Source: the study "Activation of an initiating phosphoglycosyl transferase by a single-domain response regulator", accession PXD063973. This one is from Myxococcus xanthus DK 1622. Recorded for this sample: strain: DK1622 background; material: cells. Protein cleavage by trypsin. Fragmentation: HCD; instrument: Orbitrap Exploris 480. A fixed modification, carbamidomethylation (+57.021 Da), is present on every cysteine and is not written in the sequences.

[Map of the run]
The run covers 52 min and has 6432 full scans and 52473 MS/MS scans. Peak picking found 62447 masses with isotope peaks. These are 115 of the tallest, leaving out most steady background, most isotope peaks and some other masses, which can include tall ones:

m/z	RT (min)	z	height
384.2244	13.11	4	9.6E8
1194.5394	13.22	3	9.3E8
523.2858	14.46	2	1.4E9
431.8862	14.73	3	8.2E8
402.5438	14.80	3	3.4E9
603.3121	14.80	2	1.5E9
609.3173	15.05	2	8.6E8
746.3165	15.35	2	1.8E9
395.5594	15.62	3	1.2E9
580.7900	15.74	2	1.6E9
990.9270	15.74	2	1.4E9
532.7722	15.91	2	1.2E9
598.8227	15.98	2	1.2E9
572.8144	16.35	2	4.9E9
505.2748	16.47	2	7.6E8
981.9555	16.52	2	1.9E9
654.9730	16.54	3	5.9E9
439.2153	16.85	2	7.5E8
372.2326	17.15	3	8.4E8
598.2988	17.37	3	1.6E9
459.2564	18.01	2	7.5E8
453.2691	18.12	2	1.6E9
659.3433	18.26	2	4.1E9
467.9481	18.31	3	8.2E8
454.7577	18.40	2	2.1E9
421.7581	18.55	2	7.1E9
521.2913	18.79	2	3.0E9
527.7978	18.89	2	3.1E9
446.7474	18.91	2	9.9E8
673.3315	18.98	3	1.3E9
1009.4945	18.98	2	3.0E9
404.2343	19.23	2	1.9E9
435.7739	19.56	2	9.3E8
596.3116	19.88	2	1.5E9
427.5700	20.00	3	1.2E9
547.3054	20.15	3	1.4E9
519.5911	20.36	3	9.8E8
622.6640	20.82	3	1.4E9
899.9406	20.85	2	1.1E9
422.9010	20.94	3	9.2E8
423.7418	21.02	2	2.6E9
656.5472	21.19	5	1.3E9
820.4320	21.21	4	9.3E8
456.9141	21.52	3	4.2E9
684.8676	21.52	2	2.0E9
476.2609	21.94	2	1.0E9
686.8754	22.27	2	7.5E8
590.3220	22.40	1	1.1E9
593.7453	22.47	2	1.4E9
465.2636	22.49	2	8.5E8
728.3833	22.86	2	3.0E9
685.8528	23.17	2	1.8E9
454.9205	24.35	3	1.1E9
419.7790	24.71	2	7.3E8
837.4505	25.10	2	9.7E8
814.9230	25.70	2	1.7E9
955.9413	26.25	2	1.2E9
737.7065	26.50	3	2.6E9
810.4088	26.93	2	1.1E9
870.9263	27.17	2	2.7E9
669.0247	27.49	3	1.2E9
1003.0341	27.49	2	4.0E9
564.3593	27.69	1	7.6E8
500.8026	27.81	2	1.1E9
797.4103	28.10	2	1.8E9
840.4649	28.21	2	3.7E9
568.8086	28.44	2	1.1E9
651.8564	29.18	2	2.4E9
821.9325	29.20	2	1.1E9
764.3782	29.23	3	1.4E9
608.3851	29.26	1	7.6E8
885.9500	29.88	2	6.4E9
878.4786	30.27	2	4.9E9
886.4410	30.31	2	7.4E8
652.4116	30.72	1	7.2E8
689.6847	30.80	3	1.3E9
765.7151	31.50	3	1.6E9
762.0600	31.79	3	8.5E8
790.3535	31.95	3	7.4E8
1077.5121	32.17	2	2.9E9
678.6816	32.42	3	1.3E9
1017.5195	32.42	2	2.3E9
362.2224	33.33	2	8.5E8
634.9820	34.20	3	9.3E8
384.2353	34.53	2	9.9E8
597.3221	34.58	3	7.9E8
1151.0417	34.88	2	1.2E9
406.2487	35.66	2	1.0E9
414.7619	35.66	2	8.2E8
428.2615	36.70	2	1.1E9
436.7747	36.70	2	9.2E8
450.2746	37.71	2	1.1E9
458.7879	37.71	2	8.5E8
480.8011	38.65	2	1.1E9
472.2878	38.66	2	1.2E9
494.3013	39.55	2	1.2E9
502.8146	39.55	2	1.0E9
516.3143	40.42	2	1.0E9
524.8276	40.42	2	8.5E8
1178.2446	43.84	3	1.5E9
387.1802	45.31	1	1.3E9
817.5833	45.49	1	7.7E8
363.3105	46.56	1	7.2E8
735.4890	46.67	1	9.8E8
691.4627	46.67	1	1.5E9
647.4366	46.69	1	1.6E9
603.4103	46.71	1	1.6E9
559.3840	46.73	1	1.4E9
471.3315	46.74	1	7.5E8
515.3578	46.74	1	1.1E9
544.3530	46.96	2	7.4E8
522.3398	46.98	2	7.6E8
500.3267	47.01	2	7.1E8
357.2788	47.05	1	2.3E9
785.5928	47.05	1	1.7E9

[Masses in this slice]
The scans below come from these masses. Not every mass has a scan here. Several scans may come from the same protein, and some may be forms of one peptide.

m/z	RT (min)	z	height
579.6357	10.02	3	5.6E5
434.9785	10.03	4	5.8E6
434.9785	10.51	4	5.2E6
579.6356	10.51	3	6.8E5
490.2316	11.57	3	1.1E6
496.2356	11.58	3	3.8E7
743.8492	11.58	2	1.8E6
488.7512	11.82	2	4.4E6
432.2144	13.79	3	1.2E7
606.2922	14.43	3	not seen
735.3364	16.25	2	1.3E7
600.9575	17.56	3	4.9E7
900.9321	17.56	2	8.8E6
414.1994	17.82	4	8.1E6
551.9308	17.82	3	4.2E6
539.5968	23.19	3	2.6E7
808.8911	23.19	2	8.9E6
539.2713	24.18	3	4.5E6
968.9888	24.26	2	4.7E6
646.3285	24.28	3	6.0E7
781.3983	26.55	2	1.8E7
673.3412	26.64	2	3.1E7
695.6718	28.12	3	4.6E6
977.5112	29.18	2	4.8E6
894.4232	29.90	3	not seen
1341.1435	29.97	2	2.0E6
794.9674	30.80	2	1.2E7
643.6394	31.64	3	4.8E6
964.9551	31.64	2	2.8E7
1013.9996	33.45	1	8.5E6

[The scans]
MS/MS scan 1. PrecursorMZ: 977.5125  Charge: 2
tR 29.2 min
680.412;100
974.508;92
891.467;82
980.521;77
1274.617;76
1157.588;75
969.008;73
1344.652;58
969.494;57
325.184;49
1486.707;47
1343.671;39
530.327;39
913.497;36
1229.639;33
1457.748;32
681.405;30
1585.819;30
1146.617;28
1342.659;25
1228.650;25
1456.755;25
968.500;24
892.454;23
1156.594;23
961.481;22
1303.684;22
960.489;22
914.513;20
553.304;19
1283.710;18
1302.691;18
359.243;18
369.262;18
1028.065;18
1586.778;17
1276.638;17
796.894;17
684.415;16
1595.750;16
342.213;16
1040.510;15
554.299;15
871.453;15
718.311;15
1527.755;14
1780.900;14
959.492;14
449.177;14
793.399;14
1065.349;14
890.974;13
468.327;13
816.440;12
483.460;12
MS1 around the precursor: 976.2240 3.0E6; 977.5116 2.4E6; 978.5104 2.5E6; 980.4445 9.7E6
Peak assignments: 680.412 [b6], 974.508 [y9], 980.521 [b9], 1274.617 [y12], 969.008 [prec-NH3++], 1486.707 [y14], 968.500 [prec-H2O++], 359.243 [y3], 369.262 [b3], 342.213 [y3-NH3], 871.453 [y16++], 793.399 [y15++], 468.327 [b4]
Plausible peptides:
- VLRVPDANDLNAMGEALR, 0.90

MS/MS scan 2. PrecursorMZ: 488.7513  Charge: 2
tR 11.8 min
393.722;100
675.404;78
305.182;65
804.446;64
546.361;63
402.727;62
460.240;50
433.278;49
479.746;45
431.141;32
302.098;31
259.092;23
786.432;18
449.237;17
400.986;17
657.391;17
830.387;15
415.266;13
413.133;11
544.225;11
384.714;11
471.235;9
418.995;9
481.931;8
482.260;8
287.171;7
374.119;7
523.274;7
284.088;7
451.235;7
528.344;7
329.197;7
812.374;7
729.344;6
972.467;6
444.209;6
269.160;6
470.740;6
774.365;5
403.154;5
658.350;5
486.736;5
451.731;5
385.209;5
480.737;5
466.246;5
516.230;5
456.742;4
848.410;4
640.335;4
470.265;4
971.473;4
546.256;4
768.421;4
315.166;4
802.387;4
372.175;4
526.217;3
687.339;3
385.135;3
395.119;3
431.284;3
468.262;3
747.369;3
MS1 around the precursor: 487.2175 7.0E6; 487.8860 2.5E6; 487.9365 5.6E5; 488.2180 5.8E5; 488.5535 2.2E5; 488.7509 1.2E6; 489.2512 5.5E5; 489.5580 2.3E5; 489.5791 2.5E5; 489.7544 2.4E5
Peak assignments: 393.722 [y7-H2O++], 675.404 [y6], 305.182 [y3], 804.446 [y7], 546.361 [y5], 402.727 [y7++], 460.240 [y8++], 433.278 [y4], 479.746 [prec-H2O++], 431.141 [b4], 302.098 [b3], 259.092 [internal EE], 786.432 [y7-H2O], 657.391 [y6-H2O], 830.387 [b8], 415.266 [y4-H2O], 413.133 [b4-H2O], 544.225 [b5], 287.171 [y3-H2O], 374.119 [internal DEE], 284.088 [b3-H2O], 451.235 [y8-H2O++], 329.197 [y6-H2O++], 812.374 [b8-H2O], 729.344 [b7], 451.731 [y8-NH3++], 516.230 [a5], 372.175 [internal EEI], 526.217 [b5-H2O]
Plausible peptides:
- GDEEIKGTK, 0.99

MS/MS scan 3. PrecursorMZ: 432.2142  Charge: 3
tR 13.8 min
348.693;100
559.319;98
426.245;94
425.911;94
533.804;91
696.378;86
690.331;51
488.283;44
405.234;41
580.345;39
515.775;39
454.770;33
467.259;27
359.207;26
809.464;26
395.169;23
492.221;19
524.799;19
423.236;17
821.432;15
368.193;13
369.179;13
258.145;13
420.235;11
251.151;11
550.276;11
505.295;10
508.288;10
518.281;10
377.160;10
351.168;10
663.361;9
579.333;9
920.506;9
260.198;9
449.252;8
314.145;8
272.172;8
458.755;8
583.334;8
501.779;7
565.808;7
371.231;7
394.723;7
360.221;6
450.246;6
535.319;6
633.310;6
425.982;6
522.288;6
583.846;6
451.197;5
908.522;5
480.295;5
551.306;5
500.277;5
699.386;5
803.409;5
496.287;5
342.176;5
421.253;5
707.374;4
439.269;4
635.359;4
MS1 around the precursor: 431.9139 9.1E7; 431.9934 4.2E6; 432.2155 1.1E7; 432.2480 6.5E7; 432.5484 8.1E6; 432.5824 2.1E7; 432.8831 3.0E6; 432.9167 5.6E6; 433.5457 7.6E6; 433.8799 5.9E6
Peak assignments: 690.331 [y6], 395.169 [b4], 492.221 [b5], 518.281 [y4], 377.160 [b4-H2O], 260.198 [y2], 371.231 [y3-H2O], 633.310 [y5], 500.277 [y4-H2O], 803.409 [y7]
Plausible peptides:
- AHGEPLGDEEIK, 0.90
Likely interfering peptide: QVGTVIHAGANVK, charge 3, m/z 431.91; its peaks: 488.283 [y5], 559.319 [y6], 696.378 [y7], 809.464 [y8]

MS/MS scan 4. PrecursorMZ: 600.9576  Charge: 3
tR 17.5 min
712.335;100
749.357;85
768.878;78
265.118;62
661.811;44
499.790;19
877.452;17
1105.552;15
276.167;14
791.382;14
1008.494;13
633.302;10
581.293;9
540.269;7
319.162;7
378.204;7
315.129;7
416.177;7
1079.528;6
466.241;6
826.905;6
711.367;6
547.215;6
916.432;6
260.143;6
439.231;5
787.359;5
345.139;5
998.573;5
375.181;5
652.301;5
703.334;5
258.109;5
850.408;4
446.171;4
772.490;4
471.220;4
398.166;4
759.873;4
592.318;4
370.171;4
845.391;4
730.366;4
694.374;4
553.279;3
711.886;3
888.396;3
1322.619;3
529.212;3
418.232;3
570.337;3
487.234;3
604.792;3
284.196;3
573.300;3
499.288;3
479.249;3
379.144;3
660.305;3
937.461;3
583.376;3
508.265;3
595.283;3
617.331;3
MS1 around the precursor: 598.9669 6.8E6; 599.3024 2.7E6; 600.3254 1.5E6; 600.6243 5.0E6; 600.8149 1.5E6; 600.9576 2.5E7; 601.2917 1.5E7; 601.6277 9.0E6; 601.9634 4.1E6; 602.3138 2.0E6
Peak assignments: 712.335 [y14++], 749.357 [y7], 768.878 [y15++], 265.118 [b2], 661.811 [y13++], 877.452 [y8], 1008.494 [y9], 633.302 [y12++], 540.269 [y10++], 378.204 [b3], 315.129 [internal GGEA], 1079.528 [y10], 466.241 [y4], 260.143 [internal MK], 439.231 [y8++], 345.139 [internal TGGE], 375.181 [y7++], 652.301 [y6], 703.334 [y14-H2O++], 258.109 [internal GEA], 850.408 [y16++], 759.873 [y15-H2O++], 1322.619 [y13], 604.792 [y11++], 479.249 [b4], 595.283 [y5]
Plausible peptides:
- TYITGGEAMKPGEYAGR, 0.99

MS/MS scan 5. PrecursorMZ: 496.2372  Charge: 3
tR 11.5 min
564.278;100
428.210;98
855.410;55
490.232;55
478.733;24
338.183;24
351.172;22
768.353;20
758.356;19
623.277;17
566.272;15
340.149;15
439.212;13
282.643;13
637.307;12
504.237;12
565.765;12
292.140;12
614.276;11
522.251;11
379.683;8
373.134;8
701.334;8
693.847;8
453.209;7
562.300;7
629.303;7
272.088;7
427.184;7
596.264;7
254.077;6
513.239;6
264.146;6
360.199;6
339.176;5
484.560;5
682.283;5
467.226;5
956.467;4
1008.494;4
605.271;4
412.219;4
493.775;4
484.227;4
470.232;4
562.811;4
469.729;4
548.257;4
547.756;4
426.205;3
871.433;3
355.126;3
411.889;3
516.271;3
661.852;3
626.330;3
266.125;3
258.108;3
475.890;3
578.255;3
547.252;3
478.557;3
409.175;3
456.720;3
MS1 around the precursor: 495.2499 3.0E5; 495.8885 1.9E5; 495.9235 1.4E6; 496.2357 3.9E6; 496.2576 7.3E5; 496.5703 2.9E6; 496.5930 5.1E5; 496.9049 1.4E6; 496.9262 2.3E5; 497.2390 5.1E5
Peak assignments: 564.278 [y4], 428.210 [y7++], 855.410 [y7], 490.232 [prec-H2O+++], 478.733 [y8++], 338.183 [y2], 351.172 [y5++], 768.353 [b8-H2O], 758.356 [y6], 623.277 [y11++], 566.272 [y10++ isotope], 340.149 [b3-NH3], 282.643 [y4++], 565.765 [y10++], 292.140 [internal PGH], 614.276 [b6-H2O], 522.251 [y9++], 379.683 [y6++], 701.334 [y5], 453.209 [b9-H2O++], 427.184 [b4-NH3], 467.226 [y3], 956.467 [y8], 470.232 [y8-H2O++ isotope], 469.729 [y8-H2O++], 547.252 [y4-NH3]
Plausible peptides:
- QLDSSTPGHPEYR, 0.99

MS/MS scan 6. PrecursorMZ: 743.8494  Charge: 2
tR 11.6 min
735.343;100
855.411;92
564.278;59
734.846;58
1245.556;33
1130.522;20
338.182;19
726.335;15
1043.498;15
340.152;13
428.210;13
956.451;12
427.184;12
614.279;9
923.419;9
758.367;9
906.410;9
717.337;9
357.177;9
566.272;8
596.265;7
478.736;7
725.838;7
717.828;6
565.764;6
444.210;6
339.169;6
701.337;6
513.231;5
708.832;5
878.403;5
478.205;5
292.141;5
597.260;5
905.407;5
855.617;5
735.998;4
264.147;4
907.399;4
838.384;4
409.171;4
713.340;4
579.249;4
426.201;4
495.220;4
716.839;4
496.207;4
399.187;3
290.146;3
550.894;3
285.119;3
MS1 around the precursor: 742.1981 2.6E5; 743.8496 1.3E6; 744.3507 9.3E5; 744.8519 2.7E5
Same neutral mass as scan 5, at another charge and at about the same time. Shared peaks include that scan's y4, y5, y6, y7, y7++, y8, y8++ and y10++.
Peak assignments: 735.343 [prec-NH3++], 855.411 [y7], 564.278 [y4], 734.846 [prec-H2O++], 1245.556 [y11], 1130.522 [y10], 338.182 [y2], 1043.498 [y9], 340.152 [b3-NH3], 428.210 [y7++], 956.451 [y8], 427.184 [b4-NH3], 614.279 [b6-H2O], 923.419 [b9], 758.367 [y6], 357.177 [b3], 478.736 [y8++], 565.764 [y10++], 444.210 [b4], 339.169 [b3-H2O], 701.337 [y5], 513.231 [b5-H2O], 292.141 [internal PGH], 905.407 [b9-H2O], 838.384 [y7-NH3], 426.201 [b4-H2O]
Plausible peptides:
- QLDSSTPGHPEYR, 0.99

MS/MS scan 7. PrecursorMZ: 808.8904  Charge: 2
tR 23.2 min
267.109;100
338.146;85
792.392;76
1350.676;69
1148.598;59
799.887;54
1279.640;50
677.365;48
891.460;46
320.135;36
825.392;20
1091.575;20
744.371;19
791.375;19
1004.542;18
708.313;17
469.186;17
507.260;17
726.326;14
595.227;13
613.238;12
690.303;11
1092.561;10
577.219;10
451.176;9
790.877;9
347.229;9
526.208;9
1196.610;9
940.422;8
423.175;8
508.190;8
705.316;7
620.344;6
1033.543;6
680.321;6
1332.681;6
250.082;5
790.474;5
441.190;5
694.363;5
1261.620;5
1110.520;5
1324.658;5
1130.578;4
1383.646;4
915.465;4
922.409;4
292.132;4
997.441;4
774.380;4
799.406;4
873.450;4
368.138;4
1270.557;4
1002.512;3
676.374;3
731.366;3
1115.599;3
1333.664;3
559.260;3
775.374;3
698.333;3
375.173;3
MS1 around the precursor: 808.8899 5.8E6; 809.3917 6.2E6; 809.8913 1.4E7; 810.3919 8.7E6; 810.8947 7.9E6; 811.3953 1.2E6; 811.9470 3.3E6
Peak assignments: 267.109 [b2], 338.146 [b3], 792.392 [y7], 1350.676 [y13], 1148.598 [y11], 799.887 [prec-H2O++], 1279.640 [y12], 677.365 [y6], 891.460 [y8], 320.135 [b3-H2O], 825.392 [b8], 1091.575 [y10], 744.371 [y14++], 1004.542 [y9], 708.313 [b7-H2O], 469.186 [b4], 507.260 [y4], 726.326 [b7], 595.227 [b6-H2O], 613.238 [b6], 451.176 [b4-H2O], 347.229 [y3], 526.208 [b5], 940.422 [b9], 620.344 [y5], 441.190 [a4], 1261.620 [y12-H2O], 1110.520 [b11], 1130.578 [y11-H2O], 1383.646 [b13], 922.409 [b9-H2O], 997.441 [b10], 774.380 [y7-H2O], 873.450 [y8-H2O], 1270.557 [b12], 698.333 [a7]
Plausible peptides:
- EHAMGSIVN(deam)GLCLSK, 0.99

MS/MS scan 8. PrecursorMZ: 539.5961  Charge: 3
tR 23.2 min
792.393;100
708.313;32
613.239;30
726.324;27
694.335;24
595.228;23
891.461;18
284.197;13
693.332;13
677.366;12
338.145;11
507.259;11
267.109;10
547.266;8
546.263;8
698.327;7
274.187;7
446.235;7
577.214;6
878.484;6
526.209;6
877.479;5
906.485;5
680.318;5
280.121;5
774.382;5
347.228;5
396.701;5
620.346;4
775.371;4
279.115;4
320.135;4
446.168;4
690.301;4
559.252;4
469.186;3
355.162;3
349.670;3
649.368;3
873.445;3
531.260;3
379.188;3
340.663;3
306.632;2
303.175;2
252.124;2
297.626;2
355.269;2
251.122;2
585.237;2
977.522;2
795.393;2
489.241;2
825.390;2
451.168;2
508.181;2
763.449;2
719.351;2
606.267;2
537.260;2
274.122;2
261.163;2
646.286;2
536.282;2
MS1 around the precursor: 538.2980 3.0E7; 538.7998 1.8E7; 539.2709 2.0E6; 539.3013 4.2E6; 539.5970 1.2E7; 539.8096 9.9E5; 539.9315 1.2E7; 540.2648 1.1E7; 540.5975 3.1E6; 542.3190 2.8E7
Same neutral mass as scan 7, in a different charge state and at about the same time. Shared peaks include that scan's b7, b8, y3, y4, y5, y6, y7 and y8.
Peak assignments: 792.393 [y7], 708.313 [b7-H2O], 613.239 [b6], 726.324 [b7], 595.228 [b6-H2O], 891.461 [y8], 677.366 [y6], 338.145 [b3], 507.259 [y4], 267.109 [b2], 698.327 [a7], 446.235 [y8++], 526.209 [b5], 774.382 [y7-H2O], 347.228 [y3], 396.701 [y7++], 620.346 [y5], 775.371 [y7-NH3], 320.135 [b3-H2O], 446.168 [internal N(deam)GLC], 469.186 [b4], 873.445 [y8-H2O], 825.390 [b8], 274.122 [internal LC]
Plausible peptides:
- EHAMGSIVN(deam)GLCLSK, 0.99

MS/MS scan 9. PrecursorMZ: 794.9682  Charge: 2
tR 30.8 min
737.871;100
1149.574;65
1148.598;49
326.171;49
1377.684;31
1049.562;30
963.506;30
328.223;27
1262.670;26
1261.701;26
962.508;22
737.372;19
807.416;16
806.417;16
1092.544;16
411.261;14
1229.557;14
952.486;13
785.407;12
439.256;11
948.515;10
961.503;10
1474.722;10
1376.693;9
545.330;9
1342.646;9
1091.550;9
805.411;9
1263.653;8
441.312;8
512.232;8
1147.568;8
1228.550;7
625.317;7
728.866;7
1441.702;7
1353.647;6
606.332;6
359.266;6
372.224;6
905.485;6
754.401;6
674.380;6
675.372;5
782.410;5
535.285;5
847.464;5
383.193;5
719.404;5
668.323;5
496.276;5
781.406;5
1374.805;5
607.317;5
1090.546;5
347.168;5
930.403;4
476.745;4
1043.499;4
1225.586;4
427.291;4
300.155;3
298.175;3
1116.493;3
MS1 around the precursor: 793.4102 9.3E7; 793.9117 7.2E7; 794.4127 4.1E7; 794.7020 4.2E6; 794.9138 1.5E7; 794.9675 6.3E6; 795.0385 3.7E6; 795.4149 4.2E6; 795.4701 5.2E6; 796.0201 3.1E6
Peak assignments: 1049.562 [y10], 328.223 [b3], 1261.701 [y12], 948.515 [y9], 441.312 [b4], 606.332 [y6], 372.224 [y4], 535.285 [y5], 847.464 [y8], 719.404 [y7], 1374.805 [y13], 298.175 [y3-NH3]
Plausible peptides:
- TLIIVTTQIAYGAPK, 0.99

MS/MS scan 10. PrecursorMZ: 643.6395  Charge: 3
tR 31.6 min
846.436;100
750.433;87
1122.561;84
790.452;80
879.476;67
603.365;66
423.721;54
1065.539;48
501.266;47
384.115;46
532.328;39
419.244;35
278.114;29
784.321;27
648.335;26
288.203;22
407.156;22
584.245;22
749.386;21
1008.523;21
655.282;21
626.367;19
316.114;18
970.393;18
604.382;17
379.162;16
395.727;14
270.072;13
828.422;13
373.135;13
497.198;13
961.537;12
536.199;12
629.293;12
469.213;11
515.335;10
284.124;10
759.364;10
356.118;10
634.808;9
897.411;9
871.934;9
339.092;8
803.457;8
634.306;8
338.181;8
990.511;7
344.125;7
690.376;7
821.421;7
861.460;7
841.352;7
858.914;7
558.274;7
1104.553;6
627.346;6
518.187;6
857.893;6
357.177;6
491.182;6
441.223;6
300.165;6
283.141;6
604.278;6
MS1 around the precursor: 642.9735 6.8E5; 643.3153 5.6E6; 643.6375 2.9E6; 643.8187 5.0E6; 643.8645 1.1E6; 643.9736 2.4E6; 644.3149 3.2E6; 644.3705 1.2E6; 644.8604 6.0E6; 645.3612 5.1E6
Peak assignments: 846.436 [y8], 423.721 [y8++], 501.266 [y5], 648.335 [y6], 584.245 [internal PQGWD], 749.386 [y7], 655.282 [b6], 316.114 [internal DAE], 970.393 [b9], 828.422 [y8-H2O], 629.293 [y12-NH3++], 469.213 [b5], 284.124 [b3], 759.364 [y14++], 871.934 [y16++], 841.352 [b8], 283.141 [internal PQG]
Plausible peptides:
- DAPQGWDAELPTFPADAK, 0.99
Likely interfering peptide: YGGEEFALMLR, charge 2, m/z 643.32; its peaks: 278.114 [b3], 288.203 [y2], 407.156 [b4], 419.244 [y3], 532.328 [y4], 536.199 [b5], 603.365 [y5], 750.433 [y6], 879.476 [y7], 1008.523 [y8], 1065.539 [y9], 1122.561 [y10]

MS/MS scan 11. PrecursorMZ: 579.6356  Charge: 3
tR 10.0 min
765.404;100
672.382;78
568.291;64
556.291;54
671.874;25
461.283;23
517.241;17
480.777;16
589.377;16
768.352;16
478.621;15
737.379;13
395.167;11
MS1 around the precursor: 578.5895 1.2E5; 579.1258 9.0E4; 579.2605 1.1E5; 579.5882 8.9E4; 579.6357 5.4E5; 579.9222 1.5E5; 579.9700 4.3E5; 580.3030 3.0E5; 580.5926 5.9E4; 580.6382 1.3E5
Peak assignments: 671.874 [y12++], 461.283 [y4], 480.777 [y8++], 589.377 [y5], 395.167 [b4]
Plausible peptides:
- AHGEPLGDEEIKGTKR, 0.90

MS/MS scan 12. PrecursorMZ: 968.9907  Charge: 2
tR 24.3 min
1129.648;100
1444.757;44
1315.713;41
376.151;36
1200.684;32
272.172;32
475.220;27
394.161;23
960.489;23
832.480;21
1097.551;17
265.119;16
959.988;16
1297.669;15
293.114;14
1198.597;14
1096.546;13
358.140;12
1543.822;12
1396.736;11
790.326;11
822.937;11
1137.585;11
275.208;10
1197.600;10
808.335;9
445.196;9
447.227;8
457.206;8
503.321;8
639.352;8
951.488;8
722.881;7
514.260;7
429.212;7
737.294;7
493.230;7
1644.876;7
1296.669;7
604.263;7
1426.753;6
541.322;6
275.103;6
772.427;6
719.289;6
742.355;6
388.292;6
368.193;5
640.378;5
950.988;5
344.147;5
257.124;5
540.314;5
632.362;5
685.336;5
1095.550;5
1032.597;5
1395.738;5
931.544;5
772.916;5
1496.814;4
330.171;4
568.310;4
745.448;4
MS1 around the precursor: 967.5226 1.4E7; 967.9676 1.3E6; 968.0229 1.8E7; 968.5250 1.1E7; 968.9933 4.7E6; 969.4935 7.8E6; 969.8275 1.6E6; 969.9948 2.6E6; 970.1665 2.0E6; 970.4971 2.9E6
Peak assignments: 1129.648 [y10], 1444.757 [y13], 1315.713 [y12], 376.151 [b3-H2O], 1200.684 [y11], 475.220 [b4-H2O], 394.161 [b3], 960.489 [prec-H2O++ isotope], 832.480 [y7], 265.119 [a2], 959.988 [prec-H2O++], 293.114 [b2], 1543.822 [y14], 790.326 [b7-H2O], 822.937 [y15++], 275.208 [y2], 808.335 [b7], 445.196 [internal TVED], 503.321 [y4], 722.881 [y13++], 737.294 [b6], 493.230 [b4], 1644.876 [y15], 604.263 [b5-H2O], 1426.753 [y13-H2O], 275.103 [b2-H2O], 719.289 [b6-H2O], 388.292 [y3], 344.147 [internal VED], 632.362 [y5], 1032.597 [y9], 931.544 [y8], 745.448 [y6]
Plausible peptides:
- EYTVEDAPTVSLEDIKK, 0.99

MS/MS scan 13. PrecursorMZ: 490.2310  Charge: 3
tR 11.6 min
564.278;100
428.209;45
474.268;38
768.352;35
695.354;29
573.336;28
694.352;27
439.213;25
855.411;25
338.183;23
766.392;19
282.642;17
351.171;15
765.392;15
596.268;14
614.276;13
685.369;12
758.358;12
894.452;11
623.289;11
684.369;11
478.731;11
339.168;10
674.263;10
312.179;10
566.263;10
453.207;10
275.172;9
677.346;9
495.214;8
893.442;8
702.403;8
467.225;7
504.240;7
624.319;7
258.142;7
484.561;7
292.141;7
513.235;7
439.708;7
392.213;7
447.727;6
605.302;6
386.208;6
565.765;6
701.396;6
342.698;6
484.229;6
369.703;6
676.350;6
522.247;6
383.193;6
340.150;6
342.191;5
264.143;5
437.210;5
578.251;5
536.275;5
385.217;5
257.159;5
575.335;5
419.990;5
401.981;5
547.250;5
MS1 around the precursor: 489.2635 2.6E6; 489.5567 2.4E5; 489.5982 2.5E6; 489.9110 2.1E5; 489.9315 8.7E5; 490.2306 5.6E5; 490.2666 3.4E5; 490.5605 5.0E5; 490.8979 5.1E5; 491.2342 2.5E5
Relative to scan 6, this peptide measures about 18.01 Da lighter. Recurring here: scan 6's y2, y4, y6, y7, y7++, y8++ and y10++. Moved by the same mass: that scan's b3 to 339.168.
Peak assignments: 564.278 [y4], 428.209 [y7++], 768.352 [b8], 855.411 [y7], 338.183 [y2], 282.642 [y4++], 351.171 [y5++], 596.268 [b6-H2O], 614.276 [b6], 758.358 [y6], 478.731 [y8++], 339.168 [b3], 566.263 [b11++], 453.207 [b9++], 495.214 [b5-H2O], 467.225 [y3], 484.561 [prec-NH3+++], 292.141 [internal PGH], 513.235 [b5], 565.765 [y10++], 484.229 [prec-H2O+++], 522.247 [y9++], 547.250 [y4-NH3]
Plausible peptides:
- QLD(-h2o)SSTPGHPEYR, 0.65
- QLDS(-h2o)STPGHPEYR, 0.20
- anything else, 0.15

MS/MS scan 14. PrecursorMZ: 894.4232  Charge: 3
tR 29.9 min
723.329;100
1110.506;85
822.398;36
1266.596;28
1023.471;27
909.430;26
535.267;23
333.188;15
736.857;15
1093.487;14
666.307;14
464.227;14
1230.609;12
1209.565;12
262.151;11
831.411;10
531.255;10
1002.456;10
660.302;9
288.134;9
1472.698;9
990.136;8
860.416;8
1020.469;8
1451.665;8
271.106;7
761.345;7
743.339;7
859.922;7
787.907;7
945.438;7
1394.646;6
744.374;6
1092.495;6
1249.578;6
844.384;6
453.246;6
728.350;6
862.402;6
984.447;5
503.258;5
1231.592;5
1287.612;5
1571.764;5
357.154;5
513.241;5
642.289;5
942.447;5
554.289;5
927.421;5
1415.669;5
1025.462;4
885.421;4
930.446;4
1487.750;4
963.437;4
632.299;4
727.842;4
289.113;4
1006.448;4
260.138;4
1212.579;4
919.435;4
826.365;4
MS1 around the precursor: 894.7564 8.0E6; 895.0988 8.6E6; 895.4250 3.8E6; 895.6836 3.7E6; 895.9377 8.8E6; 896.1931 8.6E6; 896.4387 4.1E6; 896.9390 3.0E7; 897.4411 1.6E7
Peak assignments: 723.329 [y7], 1110.506 [y11], 822.398 [y8], 1266.596 [y13], 1023.471 [y10], 909.430 [y9], 535.267 [y5], 333.188 [y3], 1093.487 [y11-NH3], 666.307 [y6], 464.227 [y4], 1230.609 [b12], 1209.565 [y12], 262.151 [y2], 831.411 [y17++], 531.255 [b5], 1002.456 [b10-H2O], 660.302 [b6], 288.134 [b2], 1472.698 [b15], 1020.469 [b10], 1451.665 [y15], 271.106 [internal SNS-H2O], 761.345 [b7], 743.339 [b7-H2O], 859.922 [y18++], 945.438 [b9-H2O], 1394.646 [y14], 1092.495 [y11-H2O], 1249.578 [y13-NH3], 844.384 [b8-H2O], 453.246 [internal PLGQG], 862.402 [b8], 503.258 [a5], 1287.612 [b13], 1571.764 [b16], 357.154 [b3-H2O], 513.241 [b5-H2O], 642.289 [b6-H2O], 1415.669 [b14], 963.437 [b9], 289.113 [internal SNS], 1006.448 [y10-NH3], 260.138 [a2], 1212.579 [b12-H2O]
Plausible peptides:
- WTSGVETTTGPLGQGVSNSVGMAMASR, 0.98

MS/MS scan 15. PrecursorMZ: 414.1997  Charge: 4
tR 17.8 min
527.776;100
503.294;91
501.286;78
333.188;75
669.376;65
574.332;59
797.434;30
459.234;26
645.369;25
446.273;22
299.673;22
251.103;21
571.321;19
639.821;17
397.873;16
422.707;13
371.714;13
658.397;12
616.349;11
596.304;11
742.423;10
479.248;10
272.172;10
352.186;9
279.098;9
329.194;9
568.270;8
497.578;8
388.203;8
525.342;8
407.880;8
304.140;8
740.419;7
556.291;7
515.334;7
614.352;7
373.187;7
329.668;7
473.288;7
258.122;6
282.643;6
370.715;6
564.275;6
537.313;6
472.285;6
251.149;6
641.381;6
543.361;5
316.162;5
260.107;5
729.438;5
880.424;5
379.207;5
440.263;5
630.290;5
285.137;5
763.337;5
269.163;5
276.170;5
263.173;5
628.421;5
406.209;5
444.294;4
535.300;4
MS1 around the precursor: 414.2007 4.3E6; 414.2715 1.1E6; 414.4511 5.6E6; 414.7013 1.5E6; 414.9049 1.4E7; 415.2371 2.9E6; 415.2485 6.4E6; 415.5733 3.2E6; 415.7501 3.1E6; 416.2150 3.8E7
Peak assignments: 527.776 [y8++], 459.234 [y11+++], 251.103 [a2], 639.821 [y10++], 397.873 [y9+++], 422.707 [y6++], 596.304 [y9++], 479.248 [y7++], 352.186 [y8+++], 279.098 [b2], 497.578 [y12+++], 329.668 [y5++]
Plausible peptides:
- YDPSHPIWPDRDR, 0.99
Likely interfering peptide: KCVIPAAGLGTR, charge 3, m/z 414.90; its peaks: 333.188 [y3], 388.203 [b3], 446.273 [y4], 501.286 [b4], 503.294 [y5], 574.332 [y6], 645.369 [y7], 669.376 [b6], 740.419 [b7], 742.423 [y8], 797.434 [b8]

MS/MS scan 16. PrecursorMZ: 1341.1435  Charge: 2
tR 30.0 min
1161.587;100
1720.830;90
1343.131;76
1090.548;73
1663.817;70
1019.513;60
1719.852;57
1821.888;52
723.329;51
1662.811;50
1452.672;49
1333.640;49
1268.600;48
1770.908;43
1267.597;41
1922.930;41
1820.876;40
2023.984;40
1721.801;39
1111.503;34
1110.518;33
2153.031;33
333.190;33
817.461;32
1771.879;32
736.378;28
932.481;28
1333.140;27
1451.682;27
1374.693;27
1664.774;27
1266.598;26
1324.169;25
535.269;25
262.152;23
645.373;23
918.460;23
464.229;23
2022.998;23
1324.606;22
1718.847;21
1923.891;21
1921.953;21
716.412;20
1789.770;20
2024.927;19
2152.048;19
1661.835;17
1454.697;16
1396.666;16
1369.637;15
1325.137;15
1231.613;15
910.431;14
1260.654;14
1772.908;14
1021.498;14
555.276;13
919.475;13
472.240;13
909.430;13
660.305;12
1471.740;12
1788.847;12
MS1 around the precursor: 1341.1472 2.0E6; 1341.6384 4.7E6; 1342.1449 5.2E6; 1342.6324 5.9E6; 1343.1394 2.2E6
The same neutral mass as scan 14, in a different charge state and at about the same time. Shared peaks include that scan's y3, y4, y5, y7, y9, y11, y13 and y15.
Peak assignments: 723.329 [y7], 1110.518 [y11], 333.190 [y3], 1451.682 [y15], 1266.598 [y13], 535.269 [y5], 262.152 [y2], 464.229 [y4], 1718.847 [y18], 1661.835 [y17], 1454.697 [b15-H2O], 910.431 [y19++], 909.430 [y9], 660.305 [b6]
Plausible peptides:
- WTSGVETTTGPLGQGVSNSVGMAMASR, 0.90

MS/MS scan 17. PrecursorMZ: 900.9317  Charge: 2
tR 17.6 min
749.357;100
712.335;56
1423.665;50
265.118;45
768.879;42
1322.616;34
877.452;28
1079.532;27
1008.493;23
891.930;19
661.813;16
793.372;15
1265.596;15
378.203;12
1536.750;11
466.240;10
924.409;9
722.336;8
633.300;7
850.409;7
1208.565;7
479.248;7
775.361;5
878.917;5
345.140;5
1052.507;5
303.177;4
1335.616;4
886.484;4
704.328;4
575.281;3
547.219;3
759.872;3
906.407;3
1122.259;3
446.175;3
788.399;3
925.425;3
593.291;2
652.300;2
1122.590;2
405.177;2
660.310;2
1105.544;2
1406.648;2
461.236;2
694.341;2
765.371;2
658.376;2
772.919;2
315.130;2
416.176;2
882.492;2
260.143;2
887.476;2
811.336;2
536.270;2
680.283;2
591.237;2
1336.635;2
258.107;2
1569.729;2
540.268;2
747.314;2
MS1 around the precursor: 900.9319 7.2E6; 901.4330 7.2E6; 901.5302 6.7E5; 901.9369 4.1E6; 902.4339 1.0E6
Same neutral mass as scan 4, in a different charge state and at about the same time. The peaks in common include that scan's y10, y10++, y12++, y13, y13++, y14++, y15++ and y16++.
Peak assignments: 749.357 [y7], 712.335 [y14++], 1423.665 [y14], 265.118 [b2], 768.879 [y15++], 1322.616 [y13], 877.452 [y8], 1079.532 [y10], 1008.493 [y9], 891.930 [prec-H2O++], 661.813 [y13++], 793.372 [b8], 1265.596 [y12], 378.203 [b3], 1536.750 [y15], 466.240 [y4], 924.409 [b9], 722.336 [b7], 633.300 [y12++], 850.409 [y16++], 1208.565 [y11], 479.248 [b4], 775.361 [b8-H2O], 345.140 [internal TGGE], 1052.507 [b10], 303.177 [y3], 1335.616 [b13], 704.328 [b7-H2O], 575.281 [b11++], 759.872 [y15-H2O++], 906.407 [b9-H2O], 593.291 [b6], 652.300 [y6], 1406.648 [y14-NH3], 461.236 [b4-H2O], 694.341 [a7], 315.130 [internal GGEA], 260.143 [internal MK], 536.270 [b5], 258.107 [internal GEA], 1569.729 [b15], 540.268 [y10++]
Plausible peptides:
- TYITGGEAMKPGEYAGR, 0.99

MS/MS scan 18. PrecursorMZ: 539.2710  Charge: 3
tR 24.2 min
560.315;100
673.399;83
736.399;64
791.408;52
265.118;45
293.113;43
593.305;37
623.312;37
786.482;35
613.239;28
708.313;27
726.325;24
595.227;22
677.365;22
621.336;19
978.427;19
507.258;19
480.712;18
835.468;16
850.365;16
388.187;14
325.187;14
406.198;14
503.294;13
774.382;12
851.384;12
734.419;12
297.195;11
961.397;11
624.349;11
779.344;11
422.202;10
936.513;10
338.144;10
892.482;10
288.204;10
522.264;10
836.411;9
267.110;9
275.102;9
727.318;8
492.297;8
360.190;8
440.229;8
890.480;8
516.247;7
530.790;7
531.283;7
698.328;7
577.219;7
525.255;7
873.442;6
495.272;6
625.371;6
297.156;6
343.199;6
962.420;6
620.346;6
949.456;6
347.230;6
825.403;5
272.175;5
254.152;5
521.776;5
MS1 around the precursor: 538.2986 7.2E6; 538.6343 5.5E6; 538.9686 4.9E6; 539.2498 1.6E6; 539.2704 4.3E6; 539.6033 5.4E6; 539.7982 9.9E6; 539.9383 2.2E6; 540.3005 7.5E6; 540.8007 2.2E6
Compared with scan 7, this peptide measures about 0.98 Da lighter. Shared peaks include scan 7's b3, b6, b7, b8, y3, y4, y5 and y6. Moved by the same mass: that scan's y7 to 791.408, y8 to 890.480.
Peak assignments: 791.408 [y7], 613.239 [b6], 708.313 [b7-H2O], 726.325 [b7], 595.227 [b6-H2O], 677.365 [y6], 507.258 [y4], 774.382 [y7-NH3], 338.144 [b3], 267.110 [b2], 890.480 [y8], 698.328 [a7], 873.442 [y8-NH3], 620.346 [y5], 347.230 [y3], 825.403 [b8]
Plausible peptides:
- EHAMGSIVNGLCLSK, 0.99
Likely interfering peptide: EYILGSLQR, charge 2, m/z 539.80; its peaks: 293.113 [b2], 406.198 [b3], 503.294 [y4], 560.315 [y5], 673.399 [y6], 786.482 [y7]

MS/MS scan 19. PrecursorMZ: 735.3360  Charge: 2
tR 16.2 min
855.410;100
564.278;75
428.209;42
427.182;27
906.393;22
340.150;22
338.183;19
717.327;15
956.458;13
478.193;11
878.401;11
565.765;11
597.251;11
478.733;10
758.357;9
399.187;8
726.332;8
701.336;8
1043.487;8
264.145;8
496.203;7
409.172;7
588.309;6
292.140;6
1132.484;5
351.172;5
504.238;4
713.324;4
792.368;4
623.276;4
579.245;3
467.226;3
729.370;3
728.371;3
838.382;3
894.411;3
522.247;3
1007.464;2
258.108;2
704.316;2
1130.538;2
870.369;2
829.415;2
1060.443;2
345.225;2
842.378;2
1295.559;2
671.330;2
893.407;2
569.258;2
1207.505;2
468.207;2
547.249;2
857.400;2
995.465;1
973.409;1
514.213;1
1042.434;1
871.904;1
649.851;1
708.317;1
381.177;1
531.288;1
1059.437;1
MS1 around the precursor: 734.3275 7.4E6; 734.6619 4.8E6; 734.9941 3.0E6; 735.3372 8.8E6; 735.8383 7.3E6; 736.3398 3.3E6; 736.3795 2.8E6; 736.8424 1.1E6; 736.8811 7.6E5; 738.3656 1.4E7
Relative to scan 6, this peptide measures about 17.03 Da lighter. Recurring here: scan 6's y5, y6, y7, y7++, y8, y8++, y9 and y10++. Shifted by that mass: that scan's b3 to 340.150, b4 to 427.182, b9 to 906.393.
Peak assignments: 855.410 [y7], 564.278 [y4], 428.209 [y7++], 427.182 [b4], 906.393 [b9], 340.150 [b3], 338.183 [y2], 956.458 [y8], 878.401 [a9], 565.765 [y10++], 597.251 [b6-H2O], 478.733 [y8++], 758.357 [y6], 399.187 [a4], 726.332 [prec-H2O++], 701.336 [y5], 1043.487 [y9], 496.203 [b5-H2O], 409.172 [b4-H2O], 292.140 [internal PGH], 1132.484 [b11], 623.276 [y11++], 467.226 [y3], 838.382 [y7-NH3], 522.247 [y9++], 1295.559 [b12], 547.249 [y4-NH3], 514.213 [b5]
Plausible peptides:
- (pyro)-QLDSSTPGHPEYR, 0.99
Likely interfering peptide: LYQEHGEDSFTTGM(ox)GGEAVR, charge 3, m/z 733.99; its peaks: 345.225 [y3], 531.288 [y5], 588.309 [y6], 792.368 [y8], 1059.437 [b9]

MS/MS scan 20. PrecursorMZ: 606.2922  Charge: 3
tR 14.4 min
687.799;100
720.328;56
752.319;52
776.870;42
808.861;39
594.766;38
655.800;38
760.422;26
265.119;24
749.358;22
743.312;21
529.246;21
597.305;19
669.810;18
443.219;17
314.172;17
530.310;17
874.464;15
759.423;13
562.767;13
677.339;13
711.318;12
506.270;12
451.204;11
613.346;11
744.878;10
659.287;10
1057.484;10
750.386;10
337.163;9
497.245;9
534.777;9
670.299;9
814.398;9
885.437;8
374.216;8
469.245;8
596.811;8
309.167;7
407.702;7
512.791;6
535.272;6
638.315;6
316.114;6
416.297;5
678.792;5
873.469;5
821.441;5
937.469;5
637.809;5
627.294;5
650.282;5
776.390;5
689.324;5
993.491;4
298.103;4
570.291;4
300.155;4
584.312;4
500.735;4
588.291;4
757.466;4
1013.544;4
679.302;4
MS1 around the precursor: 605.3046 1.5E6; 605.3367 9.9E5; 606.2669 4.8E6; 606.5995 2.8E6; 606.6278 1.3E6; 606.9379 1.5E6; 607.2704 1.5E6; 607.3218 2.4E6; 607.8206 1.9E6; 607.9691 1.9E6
Relative to scan 4, the neutral mass is about 16.00 Da heavier. The peaks in common include that scan's b2 and y7. Moved by the same mass, divided by the ion's charge: that scan's y13++ to 669.810, y14++ to 720.328, y15++ to 776.870.
Peak assignments: 720.328 [y14++], 776.870 [y15++], 265.119 [b2], 749.358 [y7], 669.810 [y13++], 744.878 [y15-CH4SO++], 638.315 [y13-CH4SO++ isotope], 637.809 [y13-CH4SO++]
Plausible peptides:
- TYITGGEAM(ox)KPGEYAGR, 0.90
Likely interfering peptide: AEIEGEMGDAHM(ox)GVQAR, charge 3, m/z 606.27; its peaks: 314.172 [b3], 374.216 [y3], 677.339 [y6], 814.398 [y7], 885.437 [y8], 1057.484 [y10]

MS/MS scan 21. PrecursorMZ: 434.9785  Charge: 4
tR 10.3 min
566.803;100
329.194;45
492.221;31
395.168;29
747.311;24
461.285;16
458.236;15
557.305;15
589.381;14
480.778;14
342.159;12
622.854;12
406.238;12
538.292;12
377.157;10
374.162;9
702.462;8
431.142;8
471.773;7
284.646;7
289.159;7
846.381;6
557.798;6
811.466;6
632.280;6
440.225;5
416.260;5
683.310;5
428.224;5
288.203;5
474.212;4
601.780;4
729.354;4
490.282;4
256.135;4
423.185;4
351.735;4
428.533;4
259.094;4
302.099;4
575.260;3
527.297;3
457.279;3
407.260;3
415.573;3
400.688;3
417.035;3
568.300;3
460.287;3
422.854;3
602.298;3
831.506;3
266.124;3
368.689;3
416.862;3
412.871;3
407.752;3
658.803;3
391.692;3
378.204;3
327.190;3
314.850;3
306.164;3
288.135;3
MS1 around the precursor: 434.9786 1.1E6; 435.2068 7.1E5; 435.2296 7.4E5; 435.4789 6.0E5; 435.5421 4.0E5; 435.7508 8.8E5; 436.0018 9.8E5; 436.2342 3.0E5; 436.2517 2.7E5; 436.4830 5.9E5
The same neutral mass as scan 11, in a different charge state and at about the same time. The peaks in common include that scan's b4, y4, y5 and y8++.
Peak assignments: 566.803 [y10++], 492.221 [b5], 395.168 [b4], 461.285 [y4], 589.381 [y5], 480.778 [y8++], 538.292 [y9++], 377.157 [b4-H2O], 702.462 [y6], 431.142 [internal GDEE], 471.773 [y8-H2O++], 557.798 [y10-H2O++], 416.260 [y7++], 474.212 [b5-H2O], 351.735 [y6++], 259.094 [internal EE], 302.099 [internal GDE], 831.506 [y7], 266.124 [b3], 378.204 [y10+++]
Plausible peptides:
- AHGEPLGDEEIKGTKR, 0.99
Likely interfering peptide: GRVDM(ox)GDVEPGR, charge 3, m/z 435.21; its peaks: 329.194 [y3], 428.224 [b4], 458.236 [y4], 557.305 [y5], 575.260 [b5], 632.280 [b6], 729.354 [y7], 747.311 [b7], 846.381 [b8]

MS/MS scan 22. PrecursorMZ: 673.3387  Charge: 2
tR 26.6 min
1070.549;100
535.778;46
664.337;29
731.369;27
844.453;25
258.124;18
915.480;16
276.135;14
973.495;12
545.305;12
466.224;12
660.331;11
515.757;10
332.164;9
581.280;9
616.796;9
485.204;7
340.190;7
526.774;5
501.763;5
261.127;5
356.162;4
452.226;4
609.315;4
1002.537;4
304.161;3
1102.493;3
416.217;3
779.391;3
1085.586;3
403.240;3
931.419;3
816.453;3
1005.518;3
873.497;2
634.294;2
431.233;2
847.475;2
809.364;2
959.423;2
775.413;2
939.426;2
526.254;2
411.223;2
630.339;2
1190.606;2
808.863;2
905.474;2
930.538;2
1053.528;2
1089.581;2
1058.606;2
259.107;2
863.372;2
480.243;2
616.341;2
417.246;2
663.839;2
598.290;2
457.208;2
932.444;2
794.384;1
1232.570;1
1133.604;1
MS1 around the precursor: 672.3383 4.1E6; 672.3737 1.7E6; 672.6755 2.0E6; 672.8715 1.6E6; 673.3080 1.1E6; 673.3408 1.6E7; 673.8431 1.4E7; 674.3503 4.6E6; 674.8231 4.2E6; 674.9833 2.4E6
Peak assignments: 1070.549 [y9], 535.778 [y9++], 664.337 [prec-H2O++], 731.369 [y6], 844.453 [y7], 258.124 [b2-H2O], 276.135 [b2], 973.495 [y8], 545.305 [y4], 660.331 [y5], 485.204 [b4-NH3], 526.774 [y9-H2O++], 356.162 [b3-NH3], 609.315 [y10++], 304.161 [y2], 526.254 [internal PELAD], 411.223 [internal PELA], 1053.528 [y9-NH3], 259.107 [b2-NH3], 417.246 [y3], 598.290 [b5-NH3]
Plausible peptides:
- QFPELADQLER, 0.99

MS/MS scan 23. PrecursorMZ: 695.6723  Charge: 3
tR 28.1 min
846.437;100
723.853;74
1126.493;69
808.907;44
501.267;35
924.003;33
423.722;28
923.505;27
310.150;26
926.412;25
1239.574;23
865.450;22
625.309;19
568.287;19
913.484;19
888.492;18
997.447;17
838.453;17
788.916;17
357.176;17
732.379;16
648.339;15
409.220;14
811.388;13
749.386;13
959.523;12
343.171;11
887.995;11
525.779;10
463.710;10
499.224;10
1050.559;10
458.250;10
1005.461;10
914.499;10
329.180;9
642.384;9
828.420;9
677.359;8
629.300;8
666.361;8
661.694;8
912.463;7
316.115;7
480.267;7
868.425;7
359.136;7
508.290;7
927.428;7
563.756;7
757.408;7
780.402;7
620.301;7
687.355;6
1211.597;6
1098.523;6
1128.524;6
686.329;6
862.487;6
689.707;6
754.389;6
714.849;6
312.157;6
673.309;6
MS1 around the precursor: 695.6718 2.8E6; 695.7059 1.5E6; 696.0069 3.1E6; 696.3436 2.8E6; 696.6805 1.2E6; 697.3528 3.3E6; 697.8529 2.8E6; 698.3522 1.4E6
Relative to scan 10, the neutral mass is about 156.10 Da heavier. Recurring here: that scan's y5, y6, y7, y8 and y8++. Shifted by that mass: scan 10's b5 to 625.309 (b6 here), b6 to 811.388 (b7 here), b8 to 997.447 (b9 here), b9 to 1126.493 (b10 here).
Peak assignments: 846.437 [y8], 1126.493 [b10], 501.267 [y5], 423.722 [y8++], 926.412 [b8], 1239.574 [b11], 625.309 [b6], 568.287 [b5], 997.447 [b9], 648.339 [y6], 811.388 [b7], 749.386 [y7], 959.523 [y9], 343.171 [b3], 463.710 [b8++], 499.224 [b9++], 828.420 [y8-H2O], 629.300 [y12-NH3++], 316.115 [internal DAE], 480.267 [y9++], 359.136 [internal GWD], 563.756 [b10++], 620.301 [b11++]
Plausible peptides:
- RDAPQGWDAELPTFPADAK, 0.99
Likely interfering peptide: THAVVLGGEGLHGVDLAPWR, charge 3, m/z 695.37; its peaks: 310.150 [b3], 409.220 [b4], 458.250 [y3], 508.290 [b5]

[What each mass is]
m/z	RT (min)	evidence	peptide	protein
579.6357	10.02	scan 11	AHGEPLGDEEIKGTKR	tkt
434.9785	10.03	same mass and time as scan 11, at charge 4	AHGEPLGDEEIKGTKR	tkt
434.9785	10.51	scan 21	AHGEPLGDEEIKGTKR	tkt
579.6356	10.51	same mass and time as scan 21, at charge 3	AHGEPLGDEEIKGTKR	tkt
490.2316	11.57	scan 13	QLD(-h2o)SSTPGHPEYR (uncertain)	tkt, if the peptide is right
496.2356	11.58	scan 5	QLDSSTPGHPEYR	tkt
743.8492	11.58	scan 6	QLDSSTPGHPEYR	tkt
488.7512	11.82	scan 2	GDEEIKGTK	tkt
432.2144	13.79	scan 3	AHGEPLGDEEIK	tkt
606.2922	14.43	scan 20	TYITGGEAM(ox)KPGEYAGR	tkt
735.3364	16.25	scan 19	(pyro)-QLDSSTPGHPEYR	tkt
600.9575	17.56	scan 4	TYITGGEAMKPGEYAGR	tkt
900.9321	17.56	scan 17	TYITGGEAMKPGEYAGR	tkt
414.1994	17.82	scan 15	YDPSHPIWPDRDR	tkt
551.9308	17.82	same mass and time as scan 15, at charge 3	YDPSHPIWPDRDR	tkt
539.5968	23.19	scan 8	EHAMGSIVN(deam)GLCLSK	tkt
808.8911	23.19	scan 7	EHAMGSIVN(deam)GLCLSK	tkt
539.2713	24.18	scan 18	EHAMGSIVNGLCLSK	tkt
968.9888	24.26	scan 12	EYTVEDAPTVSLEDIKK	tkt
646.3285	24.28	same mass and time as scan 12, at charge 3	EYTVEDAPTVSLEDIKK	tkt
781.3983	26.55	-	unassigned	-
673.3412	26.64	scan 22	QFPELADQLER	tkt
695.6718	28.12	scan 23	RDAPQGWDAELPTFPADAK	tkt
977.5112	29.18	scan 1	VLRVPDANDLNAMGEALR	tkt
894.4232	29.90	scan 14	WTSGVETTTGPLGQGVSNSVGMAMASR	tkt
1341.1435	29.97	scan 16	WTSGVETTTGPLGQGVSNSVGMAMASR	tkt
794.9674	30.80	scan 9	TLIIVTTQIAYGAPK	tkt
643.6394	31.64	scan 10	DAPQGWDAELPTFPADAK	tkt
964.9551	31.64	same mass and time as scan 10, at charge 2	DAPQGWDAELPTFPADAK	tkt
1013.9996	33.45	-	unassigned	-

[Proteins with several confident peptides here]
- Scans 1, 2, 3, 4, 5, 6, 7, 8, 9, 10, 11, 12, 14, 15, 16, 17, 18, 19, 20, 21, 22 and 23: 14 peptides of Transketolase (tkt, Q1CVV7). These scans cover residues 50-62, 89-105, 108-147, 228-245, 255-269, 276-291, 336-346, 350-368, 403-419 and 427-441 of its 687 residues. Scan 13 may belong here too.